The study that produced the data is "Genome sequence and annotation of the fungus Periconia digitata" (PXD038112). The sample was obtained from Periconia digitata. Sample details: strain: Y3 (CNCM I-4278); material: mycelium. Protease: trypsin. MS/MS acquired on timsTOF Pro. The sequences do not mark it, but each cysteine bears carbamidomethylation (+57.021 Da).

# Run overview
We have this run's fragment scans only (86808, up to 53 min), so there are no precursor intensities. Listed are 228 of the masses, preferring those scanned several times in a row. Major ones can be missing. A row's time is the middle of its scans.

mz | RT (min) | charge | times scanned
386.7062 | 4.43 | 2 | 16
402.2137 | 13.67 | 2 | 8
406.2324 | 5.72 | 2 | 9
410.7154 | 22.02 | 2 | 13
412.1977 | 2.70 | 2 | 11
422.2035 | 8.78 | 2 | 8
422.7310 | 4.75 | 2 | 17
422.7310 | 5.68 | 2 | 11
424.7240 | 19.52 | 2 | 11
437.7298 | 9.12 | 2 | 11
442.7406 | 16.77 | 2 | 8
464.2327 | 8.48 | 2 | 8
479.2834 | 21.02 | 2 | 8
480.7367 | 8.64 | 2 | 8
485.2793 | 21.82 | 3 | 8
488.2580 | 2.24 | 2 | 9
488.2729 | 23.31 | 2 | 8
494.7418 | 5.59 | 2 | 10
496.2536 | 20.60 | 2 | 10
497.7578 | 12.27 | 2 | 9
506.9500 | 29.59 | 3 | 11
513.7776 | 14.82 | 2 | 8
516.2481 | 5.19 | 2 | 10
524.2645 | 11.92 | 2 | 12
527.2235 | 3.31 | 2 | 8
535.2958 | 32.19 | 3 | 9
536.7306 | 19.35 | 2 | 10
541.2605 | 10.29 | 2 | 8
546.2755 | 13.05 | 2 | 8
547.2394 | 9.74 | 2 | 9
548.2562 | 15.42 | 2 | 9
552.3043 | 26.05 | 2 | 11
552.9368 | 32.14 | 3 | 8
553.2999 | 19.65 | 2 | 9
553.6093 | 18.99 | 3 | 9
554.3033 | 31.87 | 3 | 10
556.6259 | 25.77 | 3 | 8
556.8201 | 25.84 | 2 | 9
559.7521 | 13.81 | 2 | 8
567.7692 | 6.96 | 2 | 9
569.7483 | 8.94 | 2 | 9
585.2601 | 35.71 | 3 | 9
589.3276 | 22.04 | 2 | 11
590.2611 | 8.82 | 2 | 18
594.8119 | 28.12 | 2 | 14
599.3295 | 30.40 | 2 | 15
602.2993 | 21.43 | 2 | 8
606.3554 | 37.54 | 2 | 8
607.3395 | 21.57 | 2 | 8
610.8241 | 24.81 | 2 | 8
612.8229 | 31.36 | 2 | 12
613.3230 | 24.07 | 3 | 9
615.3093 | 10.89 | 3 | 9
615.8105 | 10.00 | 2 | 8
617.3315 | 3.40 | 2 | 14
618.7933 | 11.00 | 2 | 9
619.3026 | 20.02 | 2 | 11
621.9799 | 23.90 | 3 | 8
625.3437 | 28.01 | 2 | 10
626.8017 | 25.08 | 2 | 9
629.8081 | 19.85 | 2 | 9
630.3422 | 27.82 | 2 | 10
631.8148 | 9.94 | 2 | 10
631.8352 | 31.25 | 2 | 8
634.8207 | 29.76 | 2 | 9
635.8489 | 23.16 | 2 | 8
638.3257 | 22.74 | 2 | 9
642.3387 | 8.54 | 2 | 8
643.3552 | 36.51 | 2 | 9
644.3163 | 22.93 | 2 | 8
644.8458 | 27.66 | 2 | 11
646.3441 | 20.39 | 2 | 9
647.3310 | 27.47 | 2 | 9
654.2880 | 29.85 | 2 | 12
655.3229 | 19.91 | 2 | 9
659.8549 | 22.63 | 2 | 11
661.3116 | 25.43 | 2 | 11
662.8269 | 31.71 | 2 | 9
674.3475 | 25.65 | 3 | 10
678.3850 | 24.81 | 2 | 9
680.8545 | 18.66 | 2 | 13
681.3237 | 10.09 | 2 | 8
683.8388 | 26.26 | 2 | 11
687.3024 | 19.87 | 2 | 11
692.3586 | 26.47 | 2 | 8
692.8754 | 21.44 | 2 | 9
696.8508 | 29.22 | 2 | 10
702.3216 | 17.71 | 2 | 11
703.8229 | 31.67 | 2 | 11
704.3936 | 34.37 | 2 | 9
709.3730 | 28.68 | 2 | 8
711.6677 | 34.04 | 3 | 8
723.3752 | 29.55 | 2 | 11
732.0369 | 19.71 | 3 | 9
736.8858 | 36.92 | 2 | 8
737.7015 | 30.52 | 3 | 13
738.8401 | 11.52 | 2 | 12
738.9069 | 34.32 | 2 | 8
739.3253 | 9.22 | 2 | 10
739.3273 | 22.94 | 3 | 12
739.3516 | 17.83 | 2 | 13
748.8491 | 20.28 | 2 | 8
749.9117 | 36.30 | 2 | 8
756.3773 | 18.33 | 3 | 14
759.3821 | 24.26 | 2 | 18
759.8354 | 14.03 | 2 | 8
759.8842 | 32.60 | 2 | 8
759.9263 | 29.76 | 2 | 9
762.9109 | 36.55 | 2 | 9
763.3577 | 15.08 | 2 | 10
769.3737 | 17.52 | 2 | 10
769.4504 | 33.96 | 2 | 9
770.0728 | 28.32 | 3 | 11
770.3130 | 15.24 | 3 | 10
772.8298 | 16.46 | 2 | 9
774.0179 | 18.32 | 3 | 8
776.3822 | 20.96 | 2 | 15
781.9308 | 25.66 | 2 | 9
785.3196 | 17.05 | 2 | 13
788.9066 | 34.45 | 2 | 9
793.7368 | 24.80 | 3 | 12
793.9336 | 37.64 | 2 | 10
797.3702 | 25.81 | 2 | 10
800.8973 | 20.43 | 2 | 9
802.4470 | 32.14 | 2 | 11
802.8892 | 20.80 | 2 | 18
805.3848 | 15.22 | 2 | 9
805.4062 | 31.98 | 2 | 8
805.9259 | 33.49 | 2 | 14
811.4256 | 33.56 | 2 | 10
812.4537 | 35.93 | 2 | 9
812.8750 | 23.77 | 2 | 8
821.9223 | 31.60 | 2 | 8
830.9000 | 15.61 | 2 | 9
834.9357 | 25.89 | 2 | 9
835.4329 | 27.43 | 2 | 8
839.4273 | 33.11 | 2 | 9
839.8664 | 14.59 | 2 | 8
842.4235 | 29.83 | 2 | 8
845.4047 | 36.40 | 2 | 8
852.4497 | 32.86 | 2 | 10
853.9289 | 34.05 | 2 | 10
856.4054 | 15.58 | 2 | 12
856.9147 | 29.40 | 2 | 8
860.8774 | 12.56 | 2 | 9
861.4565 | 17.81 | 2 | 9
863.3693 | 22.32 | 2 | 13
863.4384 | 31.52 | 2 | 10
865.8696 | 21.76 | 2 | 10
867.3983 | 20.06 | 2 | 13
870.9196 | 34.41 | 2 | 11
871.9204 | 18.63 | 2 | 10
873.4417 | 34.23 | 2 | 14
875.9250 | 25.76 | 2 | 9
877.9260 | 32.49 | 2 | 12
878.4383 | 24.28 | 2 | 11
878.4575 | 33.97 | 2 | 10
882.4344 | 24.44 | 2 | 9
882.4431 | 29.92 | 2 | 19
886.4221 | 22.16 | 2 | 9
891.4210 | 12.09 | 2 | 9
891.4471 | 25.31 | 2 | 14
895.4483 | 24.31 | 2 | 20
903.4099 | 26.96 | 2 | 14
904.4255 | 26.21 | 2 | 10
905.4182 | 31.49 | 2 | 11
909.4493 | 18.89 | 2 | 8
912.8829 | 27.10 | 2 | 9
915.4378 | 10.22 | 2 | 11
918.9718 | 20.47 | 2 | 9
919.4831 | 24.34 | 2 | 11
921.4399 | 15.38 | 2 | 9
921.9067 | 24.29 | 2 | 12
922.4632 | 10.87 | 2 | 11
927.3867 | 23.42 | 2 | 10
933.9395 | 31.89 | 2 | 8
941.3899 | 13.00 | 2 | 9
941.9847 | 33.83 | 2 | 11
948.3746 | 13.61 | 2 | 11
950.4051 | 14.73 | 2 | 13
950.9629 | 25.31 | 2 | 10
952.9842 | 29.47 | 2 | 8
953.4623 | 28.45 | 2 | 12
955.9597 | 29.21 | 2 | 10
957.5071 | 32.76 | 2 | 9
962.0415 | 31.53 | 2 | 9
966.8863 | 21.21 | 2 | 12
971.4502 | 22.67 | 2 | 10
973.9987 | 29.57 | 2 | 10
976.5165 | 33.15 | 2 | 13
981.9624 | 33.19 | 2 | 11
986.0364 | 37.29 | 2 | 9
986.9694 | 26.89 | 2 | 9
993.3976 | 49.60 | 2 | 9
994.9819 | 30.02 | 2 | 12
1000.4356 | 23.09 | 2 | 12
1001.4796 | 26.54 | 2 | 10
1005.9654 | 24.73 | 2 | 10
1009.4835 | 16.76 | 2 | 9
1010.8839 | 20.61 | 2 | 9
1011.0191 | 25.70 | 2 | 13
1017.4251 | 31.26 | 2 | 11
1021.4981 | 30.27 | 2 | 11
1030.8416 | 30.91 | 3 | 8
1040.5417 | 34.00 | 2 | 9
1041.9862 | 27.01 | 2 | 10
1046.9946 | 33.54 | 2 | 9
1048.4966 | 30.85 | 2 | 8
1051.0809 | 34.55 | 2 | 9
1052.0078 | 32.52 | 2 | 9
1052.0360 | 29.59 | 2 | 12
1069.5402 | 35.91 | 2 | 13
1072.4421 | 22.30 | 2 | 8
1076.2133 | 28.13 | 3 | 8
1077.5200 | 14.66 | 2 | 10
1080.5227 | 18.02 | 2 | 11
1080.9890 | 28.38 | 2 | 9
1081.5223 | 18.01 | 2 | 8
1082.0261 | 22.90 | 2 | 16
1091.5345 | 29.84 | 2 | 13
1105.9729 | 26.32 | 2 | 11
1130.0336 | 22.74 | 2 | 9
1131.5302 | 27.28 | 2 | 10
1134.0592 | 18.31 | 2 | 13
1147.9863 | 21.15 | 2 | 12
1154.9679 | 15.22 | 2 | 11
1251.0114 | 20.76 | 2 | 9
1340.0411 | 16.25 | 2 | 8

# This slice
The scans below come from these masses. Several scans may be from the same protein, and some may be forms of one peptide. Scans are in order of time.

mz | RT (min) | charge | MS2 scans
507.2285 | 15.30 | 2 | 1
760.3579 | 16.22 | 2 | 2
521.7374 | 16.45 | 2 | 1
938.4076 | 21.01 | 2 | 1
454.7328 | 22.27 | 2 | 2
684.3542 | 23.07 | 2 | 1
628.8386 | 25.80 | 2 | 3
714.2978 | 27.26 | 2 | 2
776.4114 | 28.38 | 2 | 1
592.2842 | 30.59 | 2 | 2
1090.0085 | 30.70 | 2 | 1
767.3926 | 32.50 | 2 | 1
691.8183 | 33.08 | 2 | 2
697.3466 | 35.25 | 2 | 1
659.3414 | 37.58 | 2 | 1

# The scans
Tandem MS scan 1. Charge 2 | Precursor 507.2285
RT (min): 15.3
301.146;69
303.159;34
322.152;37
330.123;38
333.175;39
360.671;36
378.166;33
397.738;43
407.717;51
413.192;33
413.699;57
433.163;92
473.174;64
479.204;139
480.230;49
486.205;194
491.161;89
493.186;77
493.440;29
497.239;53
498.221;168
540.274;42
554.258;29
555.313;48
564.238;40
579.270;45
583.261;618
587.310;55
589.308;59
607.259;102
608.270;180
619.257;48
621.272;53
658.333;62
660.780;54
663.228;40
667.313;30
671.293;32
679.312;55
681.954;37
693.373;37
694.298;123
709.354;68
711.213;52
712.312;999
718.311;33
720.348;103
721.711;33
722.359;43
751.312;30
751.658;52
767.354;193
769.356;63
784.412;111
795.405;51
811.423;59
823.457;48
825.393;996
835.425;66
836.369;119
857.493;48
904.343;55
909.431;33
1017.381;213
Annotated peaks:
mz,ion
333.18,y3
413.19,b4-H2O
498.22,p-H2O 2+
583.26,y5
694.30,y6-H2O
712.31,y6
825.39,y7
Candidate: GMIESYADK
Match confidence: 95%
From: Dipeptidyl peptidase 3 (PDIGIT_LOCUS610, A0A9W4U3P8)

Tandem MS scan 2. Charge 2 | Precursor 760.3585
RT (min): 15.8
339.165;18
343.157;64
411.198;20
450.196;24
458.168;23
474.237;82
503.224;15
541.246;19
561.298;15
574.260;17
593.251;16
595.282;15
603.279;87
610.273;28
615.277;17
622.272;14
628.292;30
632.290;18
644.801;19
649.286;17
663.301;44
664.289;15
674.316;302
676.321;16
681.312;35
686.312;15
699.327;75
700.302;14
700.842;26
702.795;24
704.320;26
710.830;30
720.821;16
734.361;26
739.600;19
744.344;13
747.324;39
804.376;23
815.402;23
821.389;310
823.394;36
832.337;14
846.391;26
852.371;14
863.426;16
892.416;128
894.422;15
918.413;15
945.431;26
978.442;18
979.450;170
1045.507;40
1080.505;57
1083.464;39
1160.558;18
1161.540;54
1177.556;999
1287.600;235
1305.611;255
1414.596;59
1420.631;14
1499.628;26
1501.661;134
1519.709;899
Annotated peaks:
mz,ion
343.16,b3
411.20,y7 2+
474.24,y4
603.28,y5
610.27,b6-H2O
628.29,b6
644.80,y12-NH3 2+
674.32,y6
681.31,b7-H2O
699.33,b7
710.83,y13 2+
804.38,y7-NH3
821.39,y7
846.39,b8
892.42,y8
979.45,y9
1080.51,y10
1177.56,y11
1287.60,y12-H2O
1305.61,y12
1420.63,y13
1519.71,p
Candidate: VDQPTSAFAEGNQR
Match confidence: 99%
From: Uracil permease (PDIGIT_LOCUS3022, A0A9W4XIR4)

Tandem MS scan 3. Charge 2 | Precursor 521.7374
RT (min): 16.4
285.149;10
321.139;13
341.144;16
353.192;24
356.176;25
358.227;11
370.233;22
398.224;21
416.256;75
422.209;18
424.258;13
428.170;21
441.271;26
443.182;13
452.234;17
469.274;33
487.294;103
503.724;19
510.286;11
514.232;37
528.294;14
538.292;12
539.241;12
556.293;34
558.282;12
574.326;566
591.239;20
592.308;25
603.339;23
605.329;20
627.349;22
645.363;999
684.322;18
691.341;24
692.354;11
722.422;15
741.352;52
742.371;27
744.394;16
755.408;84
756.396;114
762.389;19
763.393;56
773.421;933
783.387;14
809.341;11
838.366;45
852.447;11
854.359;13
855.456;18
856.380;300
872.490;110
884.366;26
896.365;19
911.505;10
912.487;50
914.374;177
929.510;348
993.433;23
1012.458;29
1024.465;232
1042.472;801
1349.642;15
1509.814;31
Annotated peaks:
mz,ion
341.14,b4-H2O
428.17,b5-H2O
684.32,y5
741.35,y6
838.37,y7-H2O
856.38,y7
896.37,b8
Candidate: SVDGSWYTK
Match confidence: 60%
From: Ubiquinone biosynthesis protein (PDIGIT_LOCUS7709, A0A9W4UGV1), if the peptide is right
Further peaks fit a co-eluting peptide: LGVQASALQR [z=2] - b5 469.27, b7 627.35, y7 773.42, y8 872.49, y9 929.51

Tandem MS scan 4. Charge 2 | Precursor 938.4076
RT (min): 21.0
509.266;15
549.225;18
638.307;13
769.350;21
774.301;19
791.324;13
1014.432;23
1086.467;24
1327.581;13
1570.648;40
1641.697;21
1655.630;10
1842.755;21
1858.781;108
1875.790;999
Annotated peaks:
mz,ion
509.27,y4
549.23,b5
638.31,y5
769.35,y6
774.30,b7-NH3
791.32,b7
1014.43,y8
1327.58,y11
1570.65,y13
1641.70,y14
1875.79,p
Candidate: YAANENQANMMEQYAK
Match confidence: 90%
From: Dipeptidyl peptidase 3 (PDIGIT_LOCUS610, A0A9W4U3P8)

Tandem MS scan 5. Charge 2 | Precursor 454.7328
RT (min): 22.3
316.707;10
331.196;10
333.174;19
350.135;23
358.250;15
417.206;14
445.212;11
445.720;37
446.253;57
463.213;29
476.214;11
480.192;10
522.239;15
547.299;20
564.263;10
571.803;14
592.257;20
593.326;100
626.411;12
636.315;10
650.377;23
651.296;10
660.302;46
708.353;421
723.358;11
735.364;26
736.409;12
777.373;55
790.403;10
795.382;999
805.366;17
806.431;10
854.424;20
Annotated peaks:
mz,ion
333.17,y3
445.21,b4-H2O
446.25,y4
463.21,b4
593.33,y5
708.35,y6
777.37,y7-H2O
795.38,y7
Candidate: ISDFLEGK
Match confidence: 99%
From: Dipeptidyl peptidase 3 (PDIGIT_LOCUS610, A0A9W4U3P8)

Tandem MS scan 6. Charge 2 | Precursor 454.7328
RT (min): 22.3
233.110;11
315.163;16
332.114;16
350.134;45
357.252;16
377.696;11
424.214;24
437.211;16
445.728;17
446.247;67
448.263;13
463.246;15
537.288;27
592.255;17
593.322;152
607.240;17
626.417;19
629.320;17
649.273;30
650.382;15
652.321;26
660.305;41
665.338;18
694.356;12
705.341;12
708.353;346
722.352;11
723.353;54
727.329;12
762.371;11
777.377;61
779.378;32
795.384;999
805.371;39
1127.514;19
The same precursor as scan 5 and at about the same time. Recurring here: that scan's y5, y6 and y7.
Annotated peaks:
mz,ion
315.16,y3-H2O
350.13,internal-SDF
445.73,p-H2O 2+
593.32,y5
705.34,b6
708.35,y6
777.38,y7-H2O
795.38,y7
Candidate: ISDFLEGK
Match confidence: 99%
From: Dipeptidyl peptidase 3 (PDIGIT_LOCUS610, A0A9W4U3P8)

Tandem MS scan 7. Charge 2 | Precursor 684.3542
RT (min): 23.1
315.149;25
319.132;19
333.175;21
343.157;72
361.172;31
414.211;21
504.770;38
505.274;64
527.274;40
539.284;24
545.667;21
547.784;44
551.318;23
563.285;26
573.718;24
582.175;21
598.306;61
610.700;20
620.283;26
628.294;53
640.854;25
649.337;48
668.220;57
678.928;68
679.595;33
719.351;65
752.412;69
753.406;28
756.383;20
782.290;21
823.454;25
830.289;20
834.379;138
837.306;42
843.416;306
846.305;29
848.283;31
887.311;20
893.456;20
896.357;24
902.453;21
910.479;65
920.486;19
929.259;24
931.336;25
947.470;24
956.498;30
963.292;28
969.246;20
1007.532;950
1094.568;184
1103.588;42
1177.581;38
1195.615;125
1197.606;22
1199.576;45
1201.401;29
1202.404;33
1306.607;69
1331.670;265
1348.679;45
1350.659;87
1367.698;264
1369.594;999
Annotated peaks:
mz,ion
333.18,a4
343.16,b4-H2O
361.17,b4
539.28,y10-NH3 2+
547.78,y10 2+
598.31,y11 2+
752.41,y6
823.45,y7
893.46,y8-NH3
910.48,y8
1007.53,y9
1094.57,y10
1177.58,y11-H2O
1195.62,y11
1367.70,p
Candidate: ATTSPSALSLYEK
Match confidence: 99%
From: Dipeptidyl peptidase 3 (PDIGIT_LOCUS610, A0A9W4U3P8)

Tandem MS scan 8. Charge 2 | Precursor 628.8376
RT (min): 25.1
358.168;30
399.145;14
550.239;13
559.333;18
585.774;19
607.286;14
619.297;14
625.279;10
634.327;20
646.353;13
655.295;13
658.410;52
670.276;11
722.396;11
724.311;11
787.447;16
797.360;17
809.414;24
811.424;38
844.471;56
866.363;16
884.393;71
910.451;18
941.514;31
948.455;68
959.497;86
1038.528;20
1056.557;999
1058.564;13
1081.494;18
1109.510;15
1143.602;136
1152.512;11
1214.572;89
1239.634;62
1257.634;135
Annotated peaks:
mz,ion
559.33,y5
658.41,y6
787.45,y7
844.47,y8
959.50,y9
1038.53,y10-H2O
1056.56,y10
1143.60,y11
Candidate: ISPDGEVVAEIK
Match confidence: 99%
From: SMP-30/Gluconolactonase/LRE-like region domain-containing protein (PDIGIT_LOCUS9244, A0A9W4UK45)

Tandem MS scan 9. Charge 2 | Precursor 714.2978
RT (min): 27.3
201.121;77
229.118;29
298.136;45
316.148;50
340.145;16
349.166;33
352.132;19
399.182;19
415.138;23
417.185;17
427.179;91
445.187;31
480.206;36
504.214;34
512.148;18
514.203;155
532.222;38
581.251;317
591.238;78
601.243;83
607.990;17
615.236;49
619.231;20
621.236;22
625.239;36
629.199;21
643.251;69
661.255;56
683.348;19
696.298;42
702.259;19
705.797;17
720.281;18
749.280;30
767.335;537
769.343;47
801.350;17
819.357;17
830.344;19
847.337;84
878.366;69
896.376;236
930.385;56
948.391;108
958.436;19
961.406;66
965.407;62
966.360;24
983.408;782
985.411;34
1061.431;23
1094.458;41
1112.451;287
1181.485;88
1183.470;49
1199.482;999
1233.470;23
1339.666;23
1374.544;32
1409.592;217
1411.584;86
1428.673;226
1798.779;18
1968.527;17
Annotated peaks:
mz,ion
201.12,a2
229.12,b2
298.14,b3-H2O
316.15,b3
349.17,y3
427.18,b4-H2O
445.19,b4
480.21,y4
514.20,b5-H2O
532.22,b5
581.25,y5
591.24,y10-H2O 2+
643.25,b6-H2O
661.26,b6
705.80,p-NH3 2+
767.34,y6
847.34,b7
878.37,y7-H2O
896.38,y7
930.39,b8-H2O
948.39,b8
965.41,y8-H2O
983.41,y8
1061.43,b9-H2O
1094.46,y9-H2O
1112.45,y9
1181.49,y10-H2O
1199.48,y10
Candidate: DLSESEWTMDSK
Match confidence: 99%
From: Dipeptidyl peptidase 3 (PDIGIT_LOCUS610, A0A9W4U3P8)

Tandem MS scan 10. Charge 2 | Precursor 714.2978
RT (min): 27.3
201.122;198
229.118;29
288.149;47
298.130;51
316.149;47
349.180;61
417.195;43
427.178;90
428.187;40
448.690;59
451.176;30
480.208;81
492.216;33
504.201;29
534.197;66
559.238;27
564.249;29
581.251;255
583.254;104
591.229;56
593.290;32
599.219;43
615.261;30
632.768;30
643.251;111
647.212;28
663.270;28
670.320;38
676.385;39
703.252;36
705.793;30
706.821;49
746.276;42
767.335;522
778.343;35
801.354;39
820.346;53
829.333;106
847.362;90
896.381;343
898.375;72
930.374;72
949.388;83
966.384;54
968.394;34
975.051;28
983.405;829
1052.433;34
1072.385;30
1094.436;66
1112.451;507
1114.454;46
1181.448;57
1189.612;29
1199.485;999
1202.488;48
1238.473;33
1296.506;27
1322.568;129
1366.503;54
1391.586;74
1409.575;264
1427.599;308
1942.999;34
The same precursor as scan 9 and at about the same time. Shared peaks include scan 9's b3, y4, y5, y6, y7, y8, y9 and y10.
Annotated peaks:
mz,ion
201.12,a2
229.12,b2
316.15,b3
417.20,internal-LSES
427.18,b4-H2O
448.69,y7 2+
480.21,y4
492.22,y8 2+
534.20,internal-WTMD
581.25,y5
643.25,b6-H2O
705.79,p-NH3 2+
767.34,y6
829.33,b7-H2O
847.36,b7
896.38,y7
930.37,b8-H2O
966.38,y8-NH3
983.41,y8
1094.44,y9-H2O
1112.45,y9
1199.49,y10
1427.60,p
Candidate: DLSESEWTMDSK
Match confidence: 99%
From: Dipeptidyl peptidase 3 (PDIGIT_LOCUS610, A0A9W4U3P8)

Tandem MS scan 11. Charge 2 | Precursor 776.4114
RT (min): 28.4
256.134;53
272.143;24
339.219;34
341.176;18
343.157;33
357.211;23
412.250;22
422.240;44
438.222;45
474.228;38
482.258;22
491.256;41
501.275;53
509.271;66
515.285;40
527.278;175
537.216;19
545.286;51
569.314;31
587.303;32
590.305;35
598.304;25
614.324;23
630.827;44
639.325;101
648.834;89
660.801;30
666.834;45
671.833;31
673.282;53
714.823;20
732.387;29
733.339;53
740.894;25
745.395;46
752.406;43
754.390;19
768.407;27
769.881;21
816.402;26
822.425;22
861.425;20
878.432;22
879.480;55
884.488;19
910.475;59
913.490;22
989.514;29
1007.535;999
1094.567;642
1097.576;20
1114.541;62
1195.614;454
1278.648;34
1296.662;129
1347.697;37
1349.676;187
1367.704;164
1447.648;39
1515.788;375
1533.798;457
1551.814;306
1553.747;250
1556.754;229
Relative to scan 7, the neutral mass is about 184.11 Da heavier. Shared peaks include scan 7's y6, y8, y9, y10, y11 and y11 2+. Shifted by that mass: scan 7's b4 to 545.29 (b6 here).
Annotated peaks:
mz,ion
343.16,internal-SPSA
357.21,b4
527.28,b6-H2O
545.29,b6
598.30,y11 2+
639.33,y5
648.83,y12 2+
732.39,y14-NH3 2+
740.89,y14 2+
752.41,y6
910.48,y8
913.49,b10
989.51,y9-H2O
1007.54,y9
1094.57,y10
1195.61,y11
1278.65,y12-H2O
1296.66,y12
1349.68,y13-H2O
1367.70,y13
1551.81,p
Candidate: ALATTSPSALSLYEK
Match confidence: 99%
From: Dipeptidyl peptidase 3 (PDIGIT_LOCUS610, A0A9W4U3P8)

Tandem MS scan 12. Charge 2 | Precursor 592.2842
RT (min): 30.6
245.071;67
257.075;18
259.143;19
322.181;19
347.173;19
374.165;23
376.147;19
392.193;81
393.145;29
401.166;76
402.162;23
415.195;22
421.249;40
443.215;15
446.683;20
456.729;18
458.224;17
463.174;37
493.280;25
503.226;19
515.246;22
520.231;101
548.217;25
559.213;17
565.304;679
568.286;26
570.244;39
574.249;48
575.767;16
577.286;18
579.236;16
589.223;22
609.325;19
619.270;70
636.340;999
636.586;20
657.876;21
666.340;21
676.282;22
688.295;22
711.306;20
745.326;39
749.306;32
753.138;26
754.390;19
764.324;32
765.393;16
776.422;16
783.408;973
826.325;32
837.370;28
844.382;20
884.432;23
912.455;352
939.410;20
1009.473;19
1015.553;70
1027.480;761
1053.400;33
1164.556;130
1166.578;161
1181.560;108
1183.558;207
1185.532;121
Annotated peaks:
mz,ion
322.18,y2
401.17,b4
421.25,y3
456.73,y8 2+
565.30,y5
619.27,b6
636.34,y6
676.28,b7
745.33,b8-H2O
765.39,y7-H2O
783.41,y7
844.38,b9-H2O
912.46,y8
1009.47,b10
1027.48,y9
1183.56,p
Candidate: GVDEFAGSVFR
Match confidence: 99%
From: SMP-30/Gluconolactonase/LRE-like region domain-containing protein (PDIGIT_LOCUS9244, A0A9W4UK45)

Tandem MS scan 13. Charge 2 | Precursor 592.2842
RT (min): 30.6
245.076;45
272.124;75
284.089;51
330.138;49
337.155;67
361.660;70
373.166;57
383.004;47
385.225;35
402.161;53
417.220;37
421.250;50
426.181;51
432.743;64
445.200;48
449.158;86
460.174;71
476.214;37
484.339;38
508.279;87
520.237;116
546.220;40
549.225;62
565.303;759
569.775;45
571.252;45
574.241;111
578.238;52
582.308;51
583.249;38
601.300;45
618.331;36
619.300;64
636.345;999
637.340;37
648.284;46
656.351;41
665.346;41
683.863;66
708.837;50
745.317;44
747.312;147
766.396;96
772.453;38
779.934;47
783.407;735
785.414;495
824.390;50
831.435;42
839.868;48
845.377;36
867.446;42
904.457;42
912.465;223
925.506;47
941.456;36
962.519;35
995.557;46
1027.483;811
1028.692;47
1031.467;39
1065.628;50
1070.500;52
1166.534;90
Same precursor as scan 12 and at about the same time. Recurring here: scan 12's y3, y5, y6, y7, y8 and y9.
Annotated peaks:
mz,ion
245.08,internal-DE
272.12,b3
421.25,y3
508.28,y4
565.30,y5
618.33,y6-H2O
636.35,y6
745.32,b8-H2O
766.40,y7-NH3
783.41,y7
912.47,y8
1027.48,y9
Candidate: GVDEFAGSVFR
Match confidence: 99%
From: SMP-30/Gluconolactonase/LRE-like region domain-containing protein (PDIGIT_LOCUS9244, A0A9W4UK45)

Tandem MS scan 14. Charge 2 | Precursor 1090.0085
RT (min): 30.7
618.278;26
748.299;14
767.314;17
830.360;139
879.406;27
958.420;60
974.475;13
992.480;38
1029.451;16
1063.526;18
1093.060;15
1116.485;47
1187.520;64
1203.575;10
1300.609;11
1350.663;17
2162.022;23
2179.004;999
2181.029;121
Annotated peaks:
mz,ion
618.28,y6
830.36,y8
879.41,b8
958.42,y9
974.48,b9-H2O
992.48,b9
1029.45,y10
1063.53,b10
1116.49,y11
1187.52,y12
1203.58,b12-H2O
1300.61,y13
2179.00,p
Candidate: TSEGYEVLIASAQPDPSSGDR
Match confidence: 90%
From: Dipeptidyl peptidase 3 (PDIGIT_LOCUS610, A0A9W4U3P8)

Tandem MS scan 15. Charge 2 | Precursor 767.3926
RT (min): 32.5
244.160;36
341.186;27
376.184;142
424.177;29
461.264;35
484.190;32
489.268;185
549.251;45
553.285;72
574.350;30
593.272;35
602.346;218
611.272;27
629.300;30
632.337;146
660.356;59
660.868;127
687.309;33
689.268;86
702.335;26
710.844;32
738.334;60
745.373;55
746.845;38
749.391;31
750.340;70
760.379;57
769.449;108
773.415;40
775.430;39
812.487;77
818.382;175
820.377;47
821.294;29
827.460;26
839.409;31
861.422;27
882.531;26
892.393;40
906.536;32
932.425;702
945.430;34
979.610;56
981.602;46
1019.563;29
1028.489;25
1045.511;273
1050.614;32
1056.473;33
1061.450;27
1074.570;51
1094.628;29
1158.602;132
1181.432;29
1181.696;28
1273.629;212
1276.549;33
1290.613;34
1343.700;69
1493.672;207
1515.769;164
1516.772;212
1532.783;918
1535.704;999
Annotated peaks: none
Candidate: unknown

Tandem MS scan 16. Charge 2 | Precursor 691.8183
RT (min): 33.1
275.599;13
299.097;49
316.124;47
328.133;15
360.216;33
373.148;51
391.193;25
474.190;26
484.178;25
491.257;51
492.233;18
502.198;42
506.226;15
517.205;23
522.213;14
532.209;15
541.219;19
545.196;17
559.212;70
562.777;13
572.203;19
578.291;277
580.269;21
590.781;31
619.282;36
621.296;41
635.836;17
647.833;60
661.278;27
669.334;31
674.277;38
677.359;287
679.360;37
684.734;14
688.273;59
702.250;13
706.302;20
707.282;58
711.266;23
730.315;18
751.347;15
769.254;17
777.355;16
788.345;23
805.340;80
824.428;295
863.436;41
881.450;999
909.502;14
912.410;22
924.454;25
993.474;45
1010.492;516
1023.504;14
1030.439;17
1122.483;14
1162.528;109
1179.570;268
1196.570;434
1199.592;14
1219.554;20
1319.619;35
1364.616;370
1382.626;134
Annotated peaks:
mz,ion
373.15,b3
391.19,internal-GFVS
484.18,b4-H2O
491.26,y4
559.21,b5
578.29,y5
677.36,y6
688.27,b6-H2O
777.36,a7
805.34,b7
824.43,y7
863.44,y8-H2O
881.45,y8
993.47,y9-NH3
1010.49,y9
1122.48,b10
1196.57,y10
1382.63,p
Candidate: GEWEGFVSMVNK
Match confidence: 99%
From: Dipeptidyl peptidase 3 (PDIGIT_LOCUS610, A0A9W4U3P8)

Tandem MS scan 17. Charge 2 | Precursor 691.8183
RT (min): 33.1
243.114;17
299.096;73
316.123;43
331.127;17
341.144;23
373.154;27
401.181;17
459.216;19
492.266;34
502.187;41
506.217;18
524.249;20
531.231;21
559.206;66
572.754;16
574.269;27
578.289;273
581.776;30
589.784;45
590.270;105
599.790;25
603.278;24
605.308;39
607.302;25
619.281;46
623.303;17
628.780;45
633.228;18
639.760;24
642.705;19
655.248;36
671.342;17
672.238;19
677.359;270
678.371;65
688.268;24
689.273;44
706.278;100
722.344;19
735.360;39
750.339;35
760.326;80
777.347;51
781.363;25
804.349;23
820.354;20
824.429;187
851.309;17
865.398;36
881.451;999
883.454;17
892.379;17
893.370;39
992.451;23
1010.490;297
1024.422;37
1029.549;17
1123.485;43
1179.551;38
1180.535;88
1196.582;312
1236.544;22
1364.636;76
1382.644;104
The same precursor as scan 16 and at about the same time. The peaks in common include scan 16's b3, b5, y5, y6, y7, y8, y9 and y10.
Annotated peaks:
mz,ion
373.15,b3
502.19,b4
559.21,b5
578.29,y5
589.78,y10-H2O 2+
590.27,y10-NH3 2+
677.36,y6
688.27,b6-H2O
706.28,b6
824.43,y7
881.45,y8
892.38,b8
1010.49,y9
1179.55,y10-NH3
1196.58,y10
1236.54,b11
Candidate: GEWEGFVSMVNK
Match confidence: 99%
From: Dipeptidyl peptidase 3 (PDIGIT_LOCUS610, A0A9W4U3P8)

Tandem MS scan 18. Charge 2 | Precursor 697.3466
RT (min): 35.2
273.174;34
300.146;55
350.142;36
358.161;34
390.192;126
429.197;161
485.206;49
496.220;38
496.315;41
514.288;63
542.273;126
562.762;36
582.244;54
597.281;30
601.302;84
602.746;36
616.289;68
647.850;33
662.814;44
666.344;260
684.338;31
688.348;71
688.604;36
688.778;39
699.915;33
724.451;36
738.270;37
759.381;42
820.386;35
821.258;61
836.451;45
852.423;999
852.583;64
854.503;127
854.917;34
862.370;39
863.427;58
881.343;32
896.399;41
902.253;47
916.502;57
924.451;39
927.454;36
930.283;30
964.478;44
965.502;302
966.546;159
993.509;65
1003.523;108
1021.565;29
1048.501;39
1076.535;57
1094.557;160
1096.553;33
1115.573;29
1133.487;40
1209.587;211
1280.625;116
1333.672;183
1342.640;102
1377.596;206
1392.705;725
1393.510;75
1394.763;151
Annotated peaks:
mz,ion
358.16,internal-DEI
390.19,y4
429.20,b4
514.29,a5
542.27,b5
666.34,y6
688.35,p-H2O 2+
852.42,y7
965.50,y8
1076.54,y9-H2O
1094.56,y9
1209.59,y10
1280.63,y11
Candidate: LADEIWYLAGDK
Match confidence: 99%
From: Ubiquinone biosynthesis protein (PDIGIT_LOCUS7709, A0A9W4UGV1)

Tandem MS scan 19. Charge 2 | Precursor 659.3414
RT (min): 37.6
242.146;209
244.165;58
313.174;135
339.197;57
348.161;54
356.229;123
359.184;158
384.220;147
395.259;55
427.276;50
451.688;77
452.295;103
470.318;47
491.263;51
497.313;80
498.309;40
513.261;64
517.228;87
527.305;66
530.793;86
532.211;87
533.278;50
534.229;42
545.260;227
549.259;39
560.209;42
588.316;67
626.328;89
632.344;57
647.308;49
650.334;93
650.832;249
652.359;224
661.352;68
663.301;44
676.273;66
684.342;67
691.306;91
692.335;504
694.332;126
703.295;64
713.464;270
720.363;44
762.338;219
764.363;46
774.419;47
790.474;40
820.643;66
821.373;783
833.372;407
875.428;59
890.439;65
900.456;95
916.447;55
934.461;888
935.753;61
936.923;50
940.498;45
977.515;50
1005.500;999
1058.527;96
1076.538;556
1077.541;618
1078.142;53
Annotated peaks:
mz,ion
242.15,b3
244.17,y2
356.23,a5
359.18,y3
384.22,b5
497.31,b6
545.26,y4
650.33,p-H2O 2+
650.83,p-NH3 2+
692.34,y5
821.37,y6
916.45,y7-H2O
934.46,y7
1005.50,y8
1058.53,y9-H2O
1076.54,y9
1077.54,y9 iso1
Candidate: AGIAALEFWDPK
Match confidence: 99%
From: Dipeptidyl peptidase 3 (PDIGIT_LOCUS610, A0A9W4U3P8)

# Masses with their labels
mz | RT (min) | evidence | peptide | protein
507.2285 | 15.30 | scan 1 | GMIESYADK | Dipeptidyl peptidase 3 (A0A9W4U3P8)
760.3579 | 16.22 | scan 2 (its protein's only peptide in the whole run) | VDQPTSAFAEGNQR | Uracil permease (A0A9W4XIR4) (rests on one peptide)
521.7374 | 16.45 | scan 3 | SVDGSWYTK (uncertain) | Ubiquinone biosynthesis protein (A0A9W4UGV1), if the peptide is right
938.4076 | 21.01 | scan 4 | YAANENQANMMEQYAK | Dipeptidyl peptidase 3 (A0A9W4U3P8)
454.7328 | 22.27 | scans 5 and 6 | ISDFLEGK | Dipeptidyl peptidase 3 (A0A9W4U3P8)
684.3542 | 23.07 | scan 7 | ATTSPSALSLYEK | Dipeptidyl peptidase 3 (A0A9W4U3P8)
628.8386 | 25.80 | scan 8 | ISPDGEVVAEIK | SMP-30/Gluconolactonase/LRE-like region domain-containing protein (A0A9W4UK45)
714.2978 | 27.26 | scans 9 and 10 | DLSESEWTMDSK | Dipeptidyl peptidase 3 (A0A9W4U3P8)
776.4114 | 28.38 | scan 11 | ALATTSPSALSLYEK | Dipeptidyl peptidase 3 (A0A9W4U3P8)
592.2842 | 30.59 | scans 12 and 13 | GVDEFAGSVFR | SMP-30/Gluconolactonase/LRE-like region domain-containing protein (A0A9W4UK45)
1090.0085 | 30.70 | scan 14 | TSEGYEVLIASAQPDPSSGDR | Dipeptidyl peptidase 3 (A0A9W4U3P8)
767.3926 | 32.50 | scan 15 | unknown | -
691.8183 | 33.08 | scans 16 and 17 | GEWEGFVSMVNK | Dipeptidyl peptidase 3 (A0A9W4U3P8)
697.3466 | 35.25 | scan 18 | LADEIWYLAGDK | Ubiquinone biosynthesis protein (A0A9W4UGV1)
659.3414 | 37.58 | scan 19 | AGIAALEFWDPK | Dipeptidyl peptidase 3 (A0A9W4U3P8)

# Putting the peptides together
- Scans 1, 4, 5, 6, 7, 9, 10, 11, 14, 16, 17 and 19: 9 peptides of Dipeptidyl peptidase 3 (PDIGIT_LOCUS610, A0A9W4U3P8). These scans cover residues 539-553, 595-602, 614-646, 672-687, 730-741, 958-969 and 1099-1107 of its 1110 residues.
- Scans 8, 12 and 13: 2 peptides of SMP-30/Gluconolactonase/LRE-like region domain-containing protein (PDIGIT_LOCUS9244, A0A9W4UK45). These scans cover residues 246-257 and 288-298 of its 329 residues.